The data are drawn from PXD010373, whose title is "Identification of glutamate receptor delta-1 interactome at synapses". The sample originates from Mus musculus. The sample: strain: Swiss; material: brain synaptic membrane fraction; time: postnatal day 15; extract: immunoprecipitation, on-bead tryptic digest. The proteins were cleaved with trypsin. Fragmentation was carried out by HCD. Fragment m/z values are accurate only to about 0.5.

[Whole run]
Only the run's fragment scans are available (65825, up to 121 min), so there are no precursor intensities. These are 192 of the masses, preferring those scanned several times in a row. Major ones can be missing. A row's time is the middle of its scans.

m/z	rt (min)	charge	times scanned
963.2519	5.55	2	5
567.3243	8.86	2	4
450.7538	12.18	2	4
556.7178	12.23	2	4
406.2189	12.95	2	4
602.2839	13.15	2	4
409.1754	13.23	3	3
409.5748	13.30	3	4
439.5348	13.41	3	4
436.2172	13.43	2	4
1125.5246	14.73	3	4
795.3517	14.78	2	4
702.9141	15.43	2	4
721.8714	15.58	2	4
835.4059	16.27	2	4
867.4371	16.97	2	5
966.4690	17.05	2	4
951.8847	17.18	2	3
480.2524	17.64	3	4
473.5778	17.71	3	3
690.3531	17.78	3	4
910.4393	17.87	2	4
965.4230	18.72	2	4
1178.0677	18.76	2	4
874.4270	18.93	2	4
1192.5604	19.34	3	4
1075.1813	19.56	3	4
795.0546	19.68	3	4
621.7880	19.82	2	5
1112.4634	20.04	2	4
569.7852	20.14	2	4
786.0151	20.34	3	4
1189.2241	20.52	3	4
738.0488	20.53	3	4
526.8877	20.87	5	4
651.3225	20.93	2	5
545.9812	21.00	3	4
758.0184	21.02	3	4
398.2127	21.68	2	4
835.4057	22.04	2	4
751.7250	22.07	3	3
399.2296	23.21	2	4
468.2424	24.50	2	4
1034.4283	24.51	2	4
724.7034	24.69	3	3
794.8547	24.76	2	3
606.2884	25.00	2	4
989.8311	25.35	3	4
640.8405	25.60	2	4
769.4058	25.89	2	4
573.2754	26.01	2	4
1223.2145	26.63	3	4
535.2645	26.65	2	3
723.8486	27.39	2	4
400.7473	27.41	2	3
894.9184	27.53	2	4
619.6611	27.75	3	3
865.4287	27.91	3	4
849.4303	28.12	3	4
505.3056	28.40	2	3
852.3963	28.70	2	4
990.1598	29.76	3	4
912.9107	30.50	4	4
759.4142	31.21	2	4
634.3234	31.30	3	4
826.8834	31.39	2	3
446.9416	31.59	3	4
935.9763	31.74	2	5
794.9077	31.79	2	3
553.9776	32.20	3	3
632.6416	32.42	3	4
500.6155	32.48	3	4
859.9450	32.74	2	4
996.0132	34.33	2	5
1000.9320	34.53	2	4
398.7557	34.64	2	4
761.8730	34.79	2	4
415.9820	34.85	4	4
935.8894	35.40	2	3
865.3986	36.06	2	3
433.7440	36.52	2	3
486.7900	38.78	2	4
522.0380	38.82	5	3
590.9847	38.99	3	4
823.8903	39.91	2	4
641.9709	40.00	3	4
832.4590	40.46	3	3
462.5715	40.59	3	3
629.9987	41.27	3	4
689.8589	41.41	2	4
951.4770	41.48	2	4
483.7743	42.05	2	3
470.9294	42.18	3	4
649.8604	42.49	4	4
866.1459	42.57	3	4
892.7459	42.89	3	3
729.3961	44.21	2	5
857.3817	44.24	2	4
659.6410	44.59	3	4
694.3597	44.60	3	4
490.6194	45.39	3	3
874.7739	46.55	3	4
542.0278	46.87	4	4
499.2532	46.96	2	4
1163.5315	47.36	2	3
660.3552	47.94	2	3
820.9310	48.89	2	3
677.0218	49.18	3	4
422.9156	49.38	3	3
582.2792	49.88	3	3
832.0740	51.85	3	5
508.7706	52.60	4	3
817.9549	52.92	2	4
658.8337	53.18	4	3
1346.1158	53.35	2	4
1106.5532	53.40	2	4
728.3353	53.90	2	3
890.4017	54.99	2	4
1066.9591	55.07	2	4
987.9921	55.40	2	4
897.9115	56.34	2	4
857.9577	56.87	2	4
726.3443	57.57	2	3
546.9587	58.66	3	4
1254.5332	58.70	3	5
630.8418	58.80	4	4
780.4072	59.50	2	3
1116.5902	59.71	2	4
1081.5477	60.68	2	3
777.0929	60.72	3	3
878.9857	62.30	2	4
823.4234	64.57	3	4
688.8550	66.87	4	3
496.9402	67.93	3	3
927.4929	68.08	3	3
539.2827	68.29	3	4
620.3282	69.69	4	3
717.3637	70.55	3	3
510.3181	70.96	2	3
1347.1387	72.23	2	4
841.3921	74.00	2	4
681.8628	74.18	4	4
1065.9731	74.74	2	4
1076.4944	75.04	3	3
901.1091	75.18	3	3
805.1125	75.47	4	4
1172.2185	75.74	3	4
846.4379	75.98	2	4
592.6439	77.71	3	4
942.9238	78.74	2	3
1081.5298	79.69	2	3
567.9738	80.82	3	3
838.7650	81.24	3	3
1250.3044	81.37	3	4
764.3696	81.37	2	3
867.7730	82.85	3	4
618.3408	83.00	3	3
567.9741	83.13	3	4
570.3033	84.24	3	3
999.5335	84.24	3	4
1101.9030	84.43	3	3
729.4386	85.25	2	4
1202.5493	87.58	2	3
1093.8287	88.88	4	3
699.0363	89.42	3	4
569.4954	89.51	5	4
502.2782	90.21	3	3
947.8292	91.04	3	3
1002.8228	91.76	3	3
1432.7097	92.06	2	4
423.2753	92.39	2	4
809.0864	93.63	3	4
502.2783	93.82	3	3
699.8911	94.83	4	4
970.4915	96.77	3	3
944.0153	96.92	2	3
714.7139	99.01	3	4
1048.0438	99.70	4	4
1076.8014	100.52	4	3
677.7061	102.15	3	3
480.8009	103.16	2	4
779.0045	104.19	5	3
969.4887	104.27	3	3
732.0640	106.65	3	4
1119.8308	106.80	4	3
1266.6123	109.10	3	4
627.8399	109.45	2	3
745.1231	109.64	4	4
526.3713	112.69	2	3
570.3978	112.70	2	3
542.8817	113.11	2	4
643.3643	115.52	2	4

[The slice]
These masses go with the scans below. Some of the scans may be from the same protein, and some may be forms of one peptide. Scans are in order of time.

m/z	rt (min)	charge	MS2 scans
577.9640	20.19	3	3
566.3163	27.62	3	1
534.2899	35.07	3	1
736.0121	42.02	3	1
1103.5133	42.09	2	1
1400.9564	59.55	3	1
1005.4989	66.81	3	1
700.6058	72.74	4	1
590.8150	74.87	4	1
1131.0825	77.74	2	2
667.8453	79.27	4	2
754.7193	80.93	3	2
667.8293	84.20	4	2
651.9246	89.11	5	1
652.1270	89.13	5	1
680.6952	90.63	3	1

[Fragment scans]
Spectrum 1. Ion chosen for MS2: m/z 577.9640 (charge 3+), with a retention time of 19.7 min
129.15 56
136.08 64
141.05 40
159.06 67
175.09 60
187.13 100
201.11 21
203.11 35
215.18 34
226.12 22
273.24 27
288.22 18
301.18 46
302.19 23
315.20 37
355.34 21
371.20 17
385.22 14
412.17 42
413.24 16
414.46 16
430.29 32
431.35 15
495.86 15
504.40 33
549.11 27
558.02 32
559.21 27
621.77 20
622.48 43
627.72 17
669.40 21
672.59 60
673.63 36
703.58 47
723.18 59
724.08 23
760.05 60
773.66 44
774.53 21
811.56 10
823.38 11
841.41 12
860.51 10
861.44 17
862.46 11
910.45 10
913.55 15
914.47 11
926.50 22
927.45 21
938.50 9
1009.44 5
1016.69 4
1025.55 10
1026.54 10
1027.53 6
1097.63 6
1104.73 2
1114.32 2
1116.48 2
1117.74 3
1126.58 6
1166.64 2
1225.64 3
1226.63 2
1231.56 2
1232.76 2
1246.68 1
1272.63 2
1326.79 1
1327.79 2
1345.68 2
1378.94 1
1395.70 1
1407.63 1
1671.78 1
Fragment annotation: no ion series assigned
Top hit: unknown

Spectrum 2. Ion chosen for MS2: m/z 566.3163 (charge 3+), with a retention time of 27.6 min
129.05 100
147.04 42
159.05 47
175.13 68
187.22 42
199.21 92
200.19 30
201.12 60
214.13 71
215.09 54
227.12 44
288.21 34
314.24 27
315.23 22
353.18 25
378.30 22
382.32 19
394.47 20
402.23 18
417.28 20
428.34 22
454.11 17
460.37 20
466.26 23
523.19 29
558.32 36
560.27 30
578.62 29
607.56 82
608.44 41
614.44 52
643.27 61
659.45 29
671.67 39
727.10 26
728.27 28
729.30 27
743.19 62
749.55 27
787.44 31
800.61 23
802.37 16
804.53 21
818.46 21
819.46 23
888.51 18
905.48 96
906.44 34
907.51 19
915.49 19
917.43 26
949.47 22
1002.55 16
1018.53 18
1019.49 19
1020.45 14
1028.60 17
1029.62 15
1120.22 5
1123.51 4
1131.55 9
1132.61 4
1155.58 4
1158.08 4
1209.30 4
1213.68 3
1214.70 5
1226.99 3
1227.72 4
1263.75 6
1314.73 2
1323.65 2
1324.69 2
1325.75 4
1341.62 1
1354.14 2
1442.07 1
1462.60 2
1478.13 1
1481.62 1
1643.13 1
Fragment annotation:
y1 175.13
y2 288.21
y3 417.28
y5 659.45
y6 787.44
y6(2+) 394.47
y7 915.49
y8 1028.60
y9(2+) 578.62
y10 1227.72
y10(2+) 614.44
y11(2+) 671.67
y12(2+) 728.27
y11-17 1325.75
b5-18 523.19
b11-17 1263.75
a2 214.13
precursor-18(3+) 560.27
Top hit: QLLDAQLQQNKELR
Confidence: 0.99

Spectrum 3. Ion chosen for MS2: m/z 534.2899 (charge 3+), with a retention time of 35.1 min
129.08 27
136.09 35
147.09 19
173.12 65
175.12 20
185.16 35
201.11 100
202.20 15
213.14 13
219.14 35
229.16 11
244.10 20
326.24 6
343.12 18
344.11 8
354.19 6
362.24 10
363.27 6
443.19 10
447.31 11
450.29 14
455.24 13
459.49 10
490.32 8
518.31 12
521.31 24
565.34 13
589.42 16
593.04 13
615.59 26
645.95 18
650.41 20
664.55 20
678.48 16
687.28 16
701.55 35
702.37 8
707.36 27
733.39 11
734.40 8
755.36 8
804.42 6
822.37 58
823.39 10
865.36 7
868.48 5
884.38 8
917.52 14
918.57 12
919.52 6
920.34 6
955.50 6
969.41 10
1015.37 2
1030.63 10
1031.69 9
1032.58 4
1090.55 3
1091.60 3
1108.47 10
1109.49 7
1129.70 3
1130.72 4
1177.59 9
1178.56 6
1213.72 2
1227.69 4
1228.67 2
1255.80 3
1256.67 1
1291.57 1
Fragment annotation:
y1 147.09
y6 733.39
y8 917.52
y8(2+) 459.49
y9 1030.63
y10 1129.70
y10(2+) 565.34
y12(2+) 687.28
b2 229.16
b3 343.12
b7 755.36
b8 868.48
y1-18 129.08
y8-18(2+) 450.29
b3-17 326.24
b4-17 455.24
a2 201.11
Top hit: DLNEVIAIKDSQQK
Confidence: 0.99

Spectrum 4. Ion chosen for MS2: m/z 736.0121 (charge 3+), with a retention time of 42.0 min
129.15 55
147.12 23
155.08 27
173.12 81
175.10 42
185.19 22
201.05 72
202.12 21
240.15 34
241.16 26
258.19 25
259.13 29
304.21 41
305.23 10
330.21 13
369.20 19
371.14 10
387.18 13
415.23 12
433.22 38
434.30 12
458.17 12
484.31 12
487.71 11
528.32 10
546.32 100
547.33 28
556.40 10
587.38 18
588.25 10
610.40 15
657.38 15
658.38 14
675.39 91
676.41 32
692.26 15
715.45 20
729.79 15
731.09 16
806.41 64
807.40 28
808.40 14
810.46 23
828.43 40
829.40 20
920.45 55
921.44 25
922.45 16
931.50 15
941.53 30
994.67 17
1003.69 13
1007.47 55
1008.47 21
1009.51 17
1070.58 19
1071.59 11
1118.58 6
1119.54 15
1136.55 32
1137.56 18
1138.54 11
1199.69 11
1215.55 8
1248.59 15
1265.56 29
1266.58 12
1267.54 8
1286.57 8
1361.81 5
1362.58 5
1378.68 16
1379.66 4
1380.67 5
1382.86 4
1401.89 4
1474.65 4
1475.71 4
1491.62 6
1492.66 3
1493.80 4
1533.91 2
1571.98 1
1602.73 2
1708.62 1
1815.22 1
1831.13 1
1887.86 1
Fragment annotation:
y1 175.10
y2 304.21
y3 433.22
y4 546.32
y5 675.39
y6 806.41
y7 920.45
y8 1007.47
y9 1136.55
y10 1265.56
y11 1378.68
y12 1491.62
y16(2+) 1003.69
b2 201.05
b3 330.21
b4 458.17
b5 587.38
b6 715.45
b7 828.43
b8 941.53
b9 1070.58
b10 1199.69
b11 1286.57
y4-18 528.32
y5-18 657.38
y9-18 1118.58
y12-17 1474.65
y16-18(2+) 994.67
a2 173.12
y13(2+) or b7-18 810.46
y3 iso1 434.30
y4 iso1 547.33
y5 iso1 676.41
y6 iso1 807.40
b7 iso1 829.40
y7 iso1 921.44
y8 iso1 1008.47
b9 iso1 1071.59
y9 iso1 1137.56
y10 iso1 1266.58
y11 iso1 1379.66
y12-17 iso1 1475.71
y12 iso1 1492.66
Top hit: AEEQEKLLEESNMELEER
Confidence: 0.99

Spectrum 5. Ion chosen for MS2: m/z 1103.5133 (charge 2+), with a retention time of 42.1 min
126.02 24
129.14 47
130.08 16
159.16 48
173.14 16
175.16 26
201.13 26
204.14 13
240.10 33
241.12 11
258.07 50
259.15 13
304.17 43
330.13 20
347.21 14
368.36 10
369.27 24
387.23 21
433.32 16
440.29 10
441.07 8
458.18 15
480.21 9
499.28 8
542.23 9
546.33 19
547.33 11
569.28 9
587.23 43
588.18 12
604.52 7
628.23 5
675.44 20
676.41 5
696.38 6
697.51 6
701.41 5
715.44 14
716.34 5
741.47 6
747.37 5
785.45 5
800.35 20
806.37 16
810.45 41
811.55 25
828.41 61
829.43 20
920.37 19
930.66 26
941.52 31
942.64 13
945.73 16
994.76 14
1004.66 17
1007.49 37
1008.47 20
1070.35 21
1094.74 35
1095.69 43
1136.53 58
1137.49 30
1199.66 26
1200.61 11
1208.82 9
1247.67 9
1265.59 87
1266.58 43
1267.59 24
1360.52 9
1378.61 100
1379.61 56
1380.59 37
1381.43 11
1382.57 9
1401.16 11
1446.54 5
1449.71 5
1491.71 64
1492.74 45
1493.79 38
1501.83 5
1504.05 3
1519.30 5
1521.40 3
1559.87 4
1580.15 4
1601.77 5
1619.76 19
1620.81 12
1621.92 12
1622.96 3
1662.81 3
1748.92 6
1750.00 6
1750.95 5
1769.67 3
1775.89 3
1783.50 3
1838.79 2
The same neutral mass as scan 4, at another charge and at about the same time. The peaks in common include scan 4's y5, y6, y7, y8, y9, y10, y11 and y12.
Fragment annotation:
y1 175.16
y2 304.17
y3 433.32
y4 546.33
y5 675.44
y6 806.37
y7 920.37
y8 1007.49
y9 1136.53
y10 1265.59
y11 1378.61
y12 1491.71
y13 1619.76
y14 1748.92
b2 201.13
b3 330.13
b4 458.18
b5 587.23
b6 715.44
b7 828.41
b8 941.52
b10 1199.66
y13-18 1601.77
b4-18 440.29
b5-18 569.28
b6-18 697.51
a2 173.14
a7 800.35
b7-18 or y13(2+) 810.45
precursor-18(2+) 1094.74
b5 iso1 588.18
y5 iso1 676.41
b6 iso1 716.34
b7 iso1 829.43
b8 iso1 942.64
y8 iso1 1008.47
y9 iso1 1137.49
b10 iso1 1200.61
y10 iso1 1266.58
y11 iso1 1379.61
y12 iso1 1492.74
y13 iso1 1620.81
y14 iso1 1750.00
Top hit: AEEQEKLLEESNMELEER
Confidence: 0.99

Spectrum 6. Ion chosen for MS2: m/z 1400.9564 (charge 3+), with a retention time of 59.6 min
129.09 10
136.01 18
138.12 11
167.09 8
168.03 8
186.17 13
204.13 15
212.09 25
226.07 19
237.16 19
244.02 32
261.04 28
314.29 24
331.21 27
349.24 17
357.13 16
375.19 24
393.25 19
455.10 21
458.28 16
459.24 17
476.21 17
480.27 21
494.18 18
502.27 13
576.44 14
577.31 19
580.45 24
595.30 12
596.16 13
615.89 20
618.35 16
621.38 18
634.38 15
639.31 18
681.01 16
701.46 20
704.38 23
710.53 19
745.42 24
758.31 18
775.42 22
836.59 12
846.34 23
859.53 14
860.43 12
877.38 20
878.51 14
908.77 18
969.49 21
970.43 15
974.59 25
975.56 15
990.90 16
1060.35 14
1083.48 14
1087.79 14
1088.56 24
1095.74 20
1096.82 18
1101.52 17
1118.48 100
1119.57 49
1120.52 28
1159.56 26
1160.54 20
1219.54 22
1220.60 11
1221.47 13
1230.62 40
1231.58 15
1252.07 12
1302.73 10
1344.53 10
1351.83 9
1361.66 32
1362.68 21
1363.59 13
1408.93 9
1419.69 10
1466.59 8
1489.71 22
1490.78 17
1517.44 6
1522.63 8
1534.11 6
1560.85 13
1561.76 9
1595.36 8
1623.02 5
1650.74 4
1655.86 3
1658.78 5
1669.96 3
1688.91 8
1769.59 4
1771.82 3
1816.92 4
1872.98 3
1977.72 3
Fragment annotation:
y3 393.25
y4 480.27
y9 1118.48
y10 1219.54
b2 212.09
b3 349.24
b5 576.44
b6 704.38
b7 775.42
b8 846.34
b9 974.59
b10 1088.56
b11 1159.56
b11(2+) 580.45
b12 1230.62
b12(2+) 615.89
b13 1361.66
b15 1489.71
b15(2+) 745.42
b16 1560.85
b17 1688.91
b19 1816.92
y3-18 375.19
y13-18 1522.63
y14-18 1650.74
y17-17 1977.72
b3-18 331.21
Y immonium 136.01
b9 iso1 975.56
y9 iso1 1119.57
b11 iso1 1160.54
y10 iso1 1220.60
b12 iso1 1231.58
b13 iso1 1362.68
b15 iso1 1490.78
b16 iso1 1561.76
Top hit: NPHVQQAAQNAAMGAAQGAM[Oxidation]NQPQTQYSATPNYTYSNEM picked at isotope +1
Confidence: 0.80
Could also be: another sequence or form [0.20]

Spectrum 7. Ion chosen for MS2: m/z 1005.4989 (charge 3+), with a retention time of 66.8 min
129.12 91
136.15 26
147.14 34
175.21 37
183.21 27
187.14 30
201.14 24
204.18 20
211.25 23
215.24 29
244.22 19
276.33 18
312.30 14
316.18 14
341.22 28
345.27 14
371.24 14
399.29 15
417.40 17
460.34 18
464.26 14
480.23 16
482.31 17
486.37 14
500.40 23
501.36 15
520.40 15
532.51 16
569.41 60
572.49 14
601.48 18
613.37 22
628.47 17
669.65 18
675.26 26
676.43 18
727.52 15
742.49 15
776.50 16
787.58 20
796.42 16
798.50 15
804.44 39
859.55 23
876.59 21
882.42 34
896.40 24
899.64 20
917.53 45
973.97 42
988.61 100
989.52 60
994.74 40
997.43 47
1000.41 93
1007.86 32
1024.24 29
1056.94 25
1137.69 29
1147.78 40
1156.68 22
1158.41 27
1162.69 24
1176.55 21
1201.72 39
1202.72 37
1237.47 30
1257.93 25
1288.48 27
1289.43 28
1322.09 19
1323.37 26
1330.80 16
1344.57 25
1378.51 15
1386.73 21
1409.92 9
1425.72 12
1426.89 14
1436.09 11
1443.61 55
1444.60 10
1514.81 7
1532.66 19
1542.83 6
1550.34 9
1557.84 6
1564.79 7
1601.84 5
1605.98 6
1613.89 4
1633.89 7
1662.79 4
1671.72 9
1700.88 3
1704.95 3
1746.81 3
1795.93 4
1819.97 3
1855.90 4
Fragment annotation:
y1 175.21
y3 417.40
y6 804.44
y7 917.53
y8 988.61
y10 1201.72
y10(2+) 601.48
y11 1330.80
y14(2+) 859.55
y22(3+) 882.42
y23(2+) 1386.73
y24(2+) 1443.61
b3 371.24
b4 500.40
b5 613.37
b6 742.49
b12 1426.89
y3-18 399.29
y14-17 1700.88
b4-18 482.31
b15-18 1795.93
a2 215.24
y8 iso1 989.52
Top hit: EIKELENLLSQEEEENVALEEENKR
Confidence: 0.99

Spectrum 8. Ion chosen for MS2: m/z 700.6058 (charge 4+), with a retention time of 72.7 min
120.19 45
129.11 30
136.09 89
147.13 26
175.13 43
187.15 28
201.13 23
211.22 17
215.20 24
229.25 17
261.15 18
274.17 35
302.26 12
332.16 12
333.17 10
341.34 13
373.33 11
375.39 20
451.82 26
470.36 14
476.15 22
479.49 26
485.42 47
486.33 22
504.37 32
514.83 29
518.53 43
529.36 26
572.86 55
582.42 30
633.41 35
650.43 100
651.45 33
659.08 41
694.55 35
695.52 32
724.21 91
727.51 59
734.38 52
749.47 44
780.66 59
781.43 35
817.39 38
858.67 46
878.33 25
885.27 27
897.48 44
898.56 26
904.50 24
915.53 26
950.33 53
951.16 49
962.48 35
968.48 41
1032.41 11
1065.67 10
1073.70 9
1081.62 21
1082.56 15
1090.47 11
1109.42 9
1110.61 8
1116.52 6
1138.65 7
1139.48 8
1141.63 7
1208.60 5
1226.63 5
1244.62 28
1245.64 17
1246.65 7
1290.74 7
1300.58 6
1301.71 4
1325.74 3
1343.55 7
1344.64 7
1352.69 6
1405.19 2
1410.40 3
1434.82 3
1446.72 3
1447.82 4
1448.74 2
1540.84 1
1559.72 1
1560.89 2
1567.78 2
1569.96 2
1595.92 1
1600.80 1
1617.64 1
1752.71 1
Fragment annotation:
y1 175.13
y3 375.39
y4 504.37
y5 633.41
y6 734.38
y7 897.48
y8 968.48
y9 1081.62
y10 1244.62
y13 1567.78
b4 529.36
b7(2+) 451.82
b9 1116.52
b11(2+) 659.08
b12(2+) 727.51
b12(3+) 485.42
b13(3+) 518.53
b14(2+) 858.67
b14(3+) 572.86
b16(2+) 950.33
b17(2+) 1032.41
y10-18 1226.63
b18-18(2+) 1073.70
F immonium 120.19
Y immonium 136.09
y10 iso1 1245.64
Top hit: KERDPFEVDLSHVYLAYTEESLR picked at isotope +3
Confidence: 0.99

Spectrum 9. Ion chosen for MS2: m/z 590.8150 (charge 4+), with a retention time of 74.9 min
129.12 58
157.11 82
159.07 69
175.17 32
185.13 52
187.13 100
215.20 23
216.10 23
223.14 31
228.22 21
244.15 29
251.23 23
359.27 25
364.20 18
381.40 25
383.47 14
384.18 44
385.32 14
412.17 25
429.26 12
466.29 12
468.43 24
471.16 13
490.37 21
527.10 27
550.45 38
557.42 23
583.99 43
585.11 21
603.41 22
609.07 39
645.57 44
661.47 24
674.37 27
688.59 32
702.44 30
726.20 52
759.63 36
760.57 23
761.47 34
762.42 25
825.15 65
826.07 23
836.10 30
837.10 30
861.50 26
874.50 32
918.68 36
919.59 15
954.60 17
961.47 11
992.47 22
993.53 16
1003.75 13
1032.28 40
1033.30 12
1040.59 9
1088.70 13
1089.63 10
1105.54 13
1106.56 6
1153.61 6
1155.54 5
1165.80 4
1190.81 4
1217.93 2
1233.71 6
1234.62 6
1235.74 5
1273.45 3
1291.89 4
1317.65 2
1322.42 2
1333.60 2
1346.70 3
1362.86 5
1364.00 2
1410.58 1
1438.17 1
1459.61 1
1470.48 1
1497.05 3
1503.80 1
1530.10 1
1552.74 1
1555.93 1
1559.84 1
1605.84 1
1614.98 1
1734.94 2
Fragment annotation:
y1 175.17
y4 490.37
y5 603.41
y7 861.50
y8 992.47
y9 1105.54
y10 1233.71
y11 1362.86
y13 1605.84
y14 1734.94
y15(2+) 918.68
y17(2+) 1003.75
y18(2+) 1032.28
y18(3+) 688.59
y19(2+) 1088.70
y19(3+) 726.20
b2 185.13
b5 412.17
a2 or y1-18 157.11
y8 iso1 993.53
y9 iso1 1106.56
y11 iso1 1364.00
Top hit: LALGGLTEDKEKLMEELESVR
Confidence: 0.99

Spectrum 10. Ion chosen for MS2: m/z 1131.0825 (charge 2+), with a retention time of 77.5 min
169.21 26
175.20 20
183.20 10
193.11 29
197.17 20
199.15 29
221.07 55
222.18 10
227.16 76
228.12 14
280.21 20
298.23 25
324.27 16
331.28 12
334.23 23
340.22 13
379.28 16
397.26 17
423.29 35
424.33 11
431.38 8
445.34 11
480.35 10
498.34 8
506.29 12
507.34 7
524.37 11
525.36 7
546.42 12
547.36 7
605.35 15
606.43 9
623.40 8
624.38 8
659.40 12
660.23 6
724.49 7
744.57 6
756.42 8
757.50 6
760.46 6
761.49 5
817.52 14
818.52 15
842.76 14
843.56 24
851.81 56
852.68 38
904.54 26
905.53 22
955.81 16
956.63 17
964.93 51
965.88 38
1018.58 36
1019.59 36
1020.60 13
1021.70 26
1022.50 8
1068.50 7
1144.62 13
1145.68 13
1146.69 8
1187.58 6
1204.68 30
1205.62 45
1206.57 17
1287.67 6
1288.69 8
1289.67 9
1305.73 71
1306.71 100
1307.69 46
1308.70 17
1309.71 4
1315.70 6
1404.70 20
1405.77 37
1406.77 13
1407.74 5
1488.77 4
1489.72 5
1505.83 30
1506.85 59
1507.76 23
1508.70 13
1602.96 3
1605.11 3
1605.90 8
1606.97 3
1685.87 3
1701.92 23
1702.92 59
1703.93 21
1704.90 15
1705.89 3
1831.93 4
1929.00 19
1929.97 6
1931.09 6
Fragment annotation:
y1 175.20
y3 331.28
y4 445.34
y5 546.42
y6 659.40
y7 760.46
y8 817.52
y9 904.54
y10 1018.58
y11 1204.68
y12 1305.73
y13 1404.70
y14 1505.83
y16 1701.92
y16(2+) 851.81
y18(2+) 964.93
b2 221.07
b3 334.23
b4 431.38
b7 756.42
b9 956.63
b15 1602.96
y11-17 1187.58
y12-18 1287.67
y12-17 1288.69
y14-17 1488.77
y14-18(2+) 744.57
a2 193.11
y6 iso1 660.23
Top hit: GYLPEPVTVTWNSGTLTNGVR
Confidence: 0.99

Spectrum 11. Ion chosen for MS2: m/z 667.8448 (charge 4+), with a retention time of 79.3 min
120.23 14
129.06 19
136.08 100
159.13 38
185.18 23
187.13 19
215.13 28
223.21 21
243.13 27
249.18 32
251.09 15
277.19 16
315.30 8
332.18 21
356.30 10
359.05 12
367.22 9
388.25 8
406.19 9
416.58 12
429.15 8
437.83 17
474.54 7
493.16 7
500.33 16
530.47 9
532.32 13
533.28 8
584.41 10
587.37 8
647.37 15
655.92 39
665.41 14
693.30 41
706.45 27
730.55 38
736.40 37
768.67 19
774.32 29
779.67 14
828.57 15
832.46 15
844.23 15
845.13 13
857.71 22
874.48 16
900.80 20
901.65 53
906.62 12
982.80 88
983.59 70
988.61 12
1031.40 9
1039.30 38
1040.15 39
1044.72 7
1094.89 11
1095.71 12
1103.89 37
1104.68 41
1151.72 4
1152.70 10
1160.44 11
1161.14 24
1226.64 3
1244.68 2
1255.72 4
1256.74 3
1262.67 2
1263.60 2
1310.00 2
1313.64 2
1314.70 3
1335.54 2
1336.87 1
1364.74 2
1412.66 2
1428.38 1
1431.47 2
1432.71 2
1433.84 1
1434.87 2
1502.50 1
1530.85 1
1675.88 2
Fragment annotation:
y4 532.32
y5 647.37
y6(2+) 388.25
y7 832.46
y10(2+) 587.37
y11(2+) 665.41
y13(2+) 779.67
y14(2+) 844.23
y15(2+) 900.80
y16(2+) 982.80
y17(2+) 1039.30
y17(3+) 693.30
y18(2+) 1103.89
y18(3+) 736.40
y19(2+) 1160.44
b2 187.13
y5-18(2+) 315.30
b3-18 332.18
a2 159.13
Y immonium 136.08
Top hit: VSYLEIYNEEVRDLLGKDQTQR
Confidence: 0.99

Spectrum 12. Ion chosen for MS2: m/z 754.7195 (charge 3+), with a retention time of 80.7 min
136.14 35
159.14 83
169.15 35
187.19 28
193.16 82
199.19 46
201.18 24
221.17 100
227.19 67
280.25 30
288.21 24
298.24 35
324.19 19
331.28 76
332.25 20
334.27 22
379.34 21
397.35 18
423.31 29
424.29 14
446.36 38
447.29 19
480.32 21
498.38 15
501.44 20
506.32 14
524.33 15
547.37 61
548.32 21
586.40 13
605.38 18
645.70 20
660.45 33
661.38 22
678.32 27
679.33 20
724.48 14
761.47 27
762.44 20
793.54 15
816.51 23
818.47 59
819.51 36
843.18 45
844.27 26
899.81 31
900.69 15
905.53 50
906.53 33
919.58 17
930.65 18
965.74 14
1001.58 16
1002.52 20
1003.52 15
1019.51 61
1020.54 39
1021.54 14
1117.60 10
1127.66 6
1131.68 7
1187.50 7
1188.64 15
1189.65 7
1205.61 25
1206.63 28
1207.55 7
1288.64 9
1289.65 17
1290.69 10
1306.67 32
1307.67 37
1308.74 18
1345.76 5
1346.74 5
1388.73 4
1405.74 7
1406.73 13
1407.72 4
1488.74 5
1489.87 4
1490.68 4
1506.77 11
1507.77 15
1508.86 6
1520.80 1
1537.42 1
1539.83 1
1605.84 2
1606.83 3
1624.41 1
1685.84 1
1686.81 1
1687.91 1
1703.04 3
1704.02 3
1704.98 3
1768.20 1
Relative to scan 10, this peptide measures about 0.99 Da heavier. The peaks in common include that scan's b2, b3 and y3.
Fragment annotation:
y3 331.28
y4 446.36
y5 547.37
y6 660.45
y7 761.47
y8 818.47
y9 905.53
y10 1019.51
y11 1205.61
y12 1306.67
y13 1405.74
y14 1506.77
y15 1605.84
y16 1703.04
b2 221.17
b3 334.27
y10-18 1001.58
y10-17 1002.52
y10-18(2+) 501.44
y11-17 1188.64
y12-17 1289.65
y13-17 1388.73
y14-18 1488.74
y16-18(2+) 843.18
a2 193.16
Y immonium 136.14
W immonium 159.14
y5 iso1 548.32
y8 iso1 819.51
y9 iso1 906.53
y10-17 iso1 1003.52
y10 iso1 1020.54
y11-17 iso1 1189.65
y12-17 iso1 1290.69
y14-18 iso1 1489.87
y16 iso1 1704.02
Top hit: GYLPEPVTVTWNSGTLTN[Deamidated]GVR
Confidence: 0.90

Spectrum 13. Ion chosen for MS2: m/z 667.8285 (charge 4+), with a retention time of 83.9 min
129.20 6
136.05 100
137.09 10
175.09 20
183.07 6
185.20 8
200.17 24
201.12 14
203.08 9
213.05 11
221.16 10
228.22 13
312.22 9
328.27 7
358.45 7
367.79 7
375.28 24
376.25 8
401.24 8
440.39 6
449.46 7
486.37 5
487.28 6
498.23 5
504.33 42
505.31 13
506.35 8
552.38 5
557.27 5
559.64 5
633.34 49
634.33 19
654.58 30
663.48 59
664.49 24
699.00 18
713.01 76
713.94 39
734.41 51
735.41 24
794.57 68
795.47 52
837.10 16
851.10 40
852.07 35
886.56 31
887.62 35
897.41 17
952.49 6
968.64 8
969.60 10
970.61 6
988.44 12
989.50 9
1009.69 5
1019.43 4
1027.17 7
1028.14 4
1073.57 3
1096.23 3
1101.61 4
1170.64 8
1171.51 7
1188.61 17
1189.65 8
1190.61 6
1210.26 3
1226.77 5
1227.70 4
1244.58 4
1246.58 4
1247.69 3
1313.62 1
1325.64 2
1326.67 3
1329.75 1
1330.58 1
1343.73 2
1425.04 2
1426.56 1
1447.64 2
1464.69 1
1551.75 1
Fragment annotation:
y1 175.09
y3 375.28
y4 504.33
y5 633.34
y6 734.41
y6(2+) 367.79
y7 897.41
y7(2+) 449.46
y10 1244.58
y11 1343.73
b3 401.24
b4 498.23
b8 988.44
b9 1101.61
b10 1188.61
b11 1325.64
b12(2+) 713.01
b13(2+) 794.57
b14(2+) 851.10
b15(2+) 886.56
y4-18 486.37
y4-17 487.28
y11-17 1326.67
b10-18 1170.64
b11-18(2+) 654.58
b17-18(2+) 1009.69
a9 1073.57
Y immonium 136.05
y3 iso1 376.25
y4 iso1 505.31
y5 iso1 634.33
y6 iso1 735.41
b8 iso1 989.50
b10 iso1 1189.65
Top hit: ERDPFEVDLSHVYLAYTEESLR
Confidence: 0.99

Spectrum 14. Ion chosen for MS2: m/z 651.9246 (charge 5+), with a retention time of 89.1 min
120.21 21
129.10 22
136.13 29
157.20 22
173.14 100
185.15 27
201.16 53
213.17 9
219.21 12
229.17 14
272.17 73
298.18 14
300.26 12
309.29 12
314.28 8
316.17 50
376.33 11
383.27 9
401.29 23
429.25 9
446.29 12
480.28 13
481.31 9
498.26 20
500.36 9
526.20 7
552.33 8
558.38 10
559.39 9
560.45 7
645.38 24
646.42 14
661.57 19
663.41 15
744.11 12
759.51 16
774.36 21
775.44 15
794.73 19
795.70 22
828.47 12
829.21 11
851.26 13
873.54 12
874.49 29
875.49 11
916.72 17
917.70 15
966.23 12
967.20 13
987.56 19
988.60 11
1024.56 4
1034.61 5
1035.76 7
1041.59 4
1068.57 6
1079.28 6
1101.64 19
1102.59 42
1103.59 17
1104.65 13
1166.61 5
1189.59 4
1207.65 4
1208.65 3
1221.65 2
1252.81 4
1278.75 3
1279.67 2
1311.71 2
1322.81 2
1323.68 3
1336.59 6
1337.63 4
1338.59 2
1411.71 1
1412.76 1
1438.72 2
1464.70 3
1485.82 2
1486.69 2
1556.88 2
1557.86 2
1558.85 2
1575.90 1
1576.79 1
Against scan 13, this peptide measures about 587.30 Da heavier. Recurring here: scan 13's b3, b4, b9 and b14(2+). Moved by the same mass, divided by the ion's charge: scan 13's y6(2+) to 661.57 (y11(2+) here).
Fragment annotation:
y11(2+) 661.57
y15(2+) 916.72
y16(2+) 966.23
y17(2+) 1034.61
y21(3+) 828.47
y25(2+) 1485.82
b3 401.29
b3(2+) 201.16
b4 498.26
b5 645.38
b6 774.36
b7 873.54
b9 1101.64
b11(2+) 663.41
b14(2+) 851.26
y1-18 129.10
b3-18 383.27
b4-18 480.28
b13(2+) or b20(3+) 794.73
F immonium 120.21
Y immonium 136.13
Top hit: ERDPFEVDLSHVYLAYTEESLRQSLMK
Confidence: 0.99

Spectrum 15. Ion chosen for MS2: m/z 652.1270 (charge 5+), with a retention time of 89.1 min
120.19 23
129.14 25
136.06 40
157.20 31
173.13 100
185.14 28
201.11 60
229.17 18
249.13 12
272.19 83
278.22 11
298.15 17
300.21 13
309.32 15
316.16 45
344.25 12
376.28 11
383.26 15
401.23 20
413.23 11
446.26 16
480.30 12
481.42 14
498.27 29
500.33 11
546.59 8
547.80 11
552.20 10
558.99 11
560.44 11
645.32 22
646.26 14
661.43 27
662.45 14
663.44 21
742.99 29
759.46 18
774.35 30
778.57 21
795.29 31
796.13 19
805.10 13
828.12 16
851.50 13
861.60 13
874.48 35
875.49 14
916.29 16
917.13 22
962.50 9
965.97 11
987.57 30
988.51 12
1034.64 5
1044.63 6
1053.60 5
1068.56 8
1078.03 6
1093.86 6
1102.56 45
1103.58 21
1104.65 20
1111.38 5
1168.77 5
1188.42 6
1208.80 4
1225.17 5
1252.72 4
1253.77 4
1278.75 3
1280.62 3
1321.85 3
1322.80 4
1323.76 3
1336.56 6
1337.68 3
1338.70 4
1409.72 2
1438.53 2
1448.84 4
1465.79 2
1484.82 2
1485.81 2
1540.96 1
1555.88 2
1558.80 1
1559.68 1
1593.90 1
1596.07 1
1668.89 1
Fragment annotation:
y2 278.22
y8 962.50
y9(2+) 546.59
y11 1321.85
y11(2+) 661.43
y12 1484.82
y12(2+) 742.99
y13 1555.88
y13(2+) 778.57
y14 1668.89
y15(2+) 916.29
y16(2+) 965.97
y17(2+) 1034.64
y18(2+) 1078.03
y20(3+) 795.29
y25(2+) 1485.81
b3 401.23
b3(2+) 201.11
b4 498.27
b5 645.32
b6 774.35
b10 1188.42
b11(2+) 663.44
y1-18 129.14
b3-18 383.26
b4-18 480.30
F immonium 120.19
Y immonium 136.06
Top hit: ERDPFEVDLSHVYLAYTEESLRQSLMK picked at isotope +1
Confidence: 0.99

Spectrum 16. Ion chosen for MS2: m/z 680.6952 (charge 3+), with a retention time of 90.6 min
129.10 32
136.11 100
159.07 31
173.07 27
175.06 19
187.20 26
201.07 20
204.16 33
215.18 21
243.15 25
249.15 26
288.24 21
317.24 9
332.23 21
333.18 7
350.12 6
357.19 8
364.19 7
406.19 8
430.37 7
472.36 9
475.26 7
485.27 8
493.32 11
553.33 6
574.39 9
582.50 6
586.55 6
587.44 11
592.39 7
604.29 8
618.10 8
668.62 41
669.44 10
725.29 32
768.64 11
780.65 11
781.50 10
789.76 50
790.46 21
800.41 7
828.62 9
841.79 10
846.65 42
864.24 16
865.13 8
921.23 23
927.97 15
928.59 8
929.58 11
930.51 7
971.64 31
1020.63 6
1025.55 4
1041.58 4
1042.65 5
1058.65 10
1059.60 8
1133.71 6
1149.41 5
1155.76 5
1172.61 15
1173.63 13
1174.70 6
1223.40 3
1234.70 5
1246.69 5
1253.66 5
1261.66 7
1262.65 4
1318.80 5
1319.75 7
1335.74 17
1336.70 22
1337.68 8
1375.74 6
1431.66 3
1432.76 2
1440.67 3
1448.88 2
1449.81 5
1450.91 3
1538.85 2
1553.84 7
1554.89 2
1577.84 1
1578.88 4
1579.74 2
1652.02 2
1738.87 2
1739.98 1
Relative to scan 11, this peptide measures about 628.29 Da lighter. Shared peaks include scan 11's b2. Shifted by that mass, divided by the ion's charge: scan 11's y7 to 204.16 (y2 here), y16(2+) to 668.62 (y11(2+) here), y17(2+) to 725.29 (y12(2+) here), y18(2+) to 789.76 (y13(2+) here).
Fragment annotation:
y2 204.16
y3 317.24
y4 430.37
y7 800.41
y8 929.58
y9 1058.65
y10 1172.61
y11 1335.74
y11(2+) 668.62
y12 1448.88
y12(2+) 725.29
y13 1577.84
y13(2+) 789.76
y15(2+) 927.97
b2 187.20
b3 350.12
b5 592.39
y1-18 129.10
y9-17 1041.58
y13-18(2+) 780.65
b3-18 332.23
b5-18 574.39
a2 159.07
Y immonium 136.11
y8 iso1 930.51
y9 iso1 1059.60
y10 iso1 1173.63
Top hit: VSYLEIYNEEVRDLLGK
Confidence: 0.99

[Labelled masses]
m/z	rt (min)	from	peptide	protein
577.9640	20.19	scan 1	unknown	-
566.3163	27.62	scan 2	QLLDAQLQQNKELR	Golgb1
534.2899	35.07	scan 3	DLNEVIAIKDSQQK	Golgb1
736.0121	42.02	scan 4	AEEQEKLLEESNMELEER	Kif3a
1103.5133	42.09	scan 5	AEEQEKLLEESNMELEER	Kif3a
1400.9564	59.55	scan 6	NPHVQQAAQNAAMGAAQGAM[Oxidation]NQPQTQYSATPNYTYSNEM picked at isotope +1 (uncertain)	Scamp5, if the peptide is right
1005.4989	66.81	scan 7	EIKELENLLSQEEEENVALEEENKR	Golgb1
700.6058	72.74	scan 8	KERDPFEVDLSHVYLAYTEESLR picked at isotope +3	Kif3a
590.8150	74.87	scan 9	LALGGLTEDKEKLMEELESVR	Golgb1
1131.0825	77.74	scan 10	GYLPEPVTVTWNSGTLTNGVR	-
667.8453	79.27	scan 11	VSYLEIYNEEVRDLLGKDQTQR	Kif3a
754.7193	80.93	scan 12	GYLPEPVTVTWNSGTLTN[Deamidated]GVR	-
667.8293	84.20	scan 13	ERDPFEVDLSHVYLAYTEESLR	Kif3a
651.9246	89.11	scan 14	ERDPFEVDLSHVYLAYTEESLRQSLMK	Kif3a
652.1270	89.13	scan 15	ERDPFEVDLSHVYLAYTEESLRQSLMK picked at isotope +1	Kif3a
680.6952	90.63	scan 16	VSYLEIYNEEVRDLLGK	Kif3a

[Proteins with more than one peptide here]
- Scans 2, 3, 7 and 9: 4 peptides of Golgb1 protein (Golgb1, B2RWW2). These scans cover residues 1563-1583, 2397-2421 and 2527-2554 of its 3238 residues.
- Scans 4, 5, 8, 11, 13, 14, 15 and 16: 6 peptides of Kinesin-like protein KIF3A (Kif3a, P28741). These scans cover residues 147-168, 492-509 and 641-668 of its 701 residues.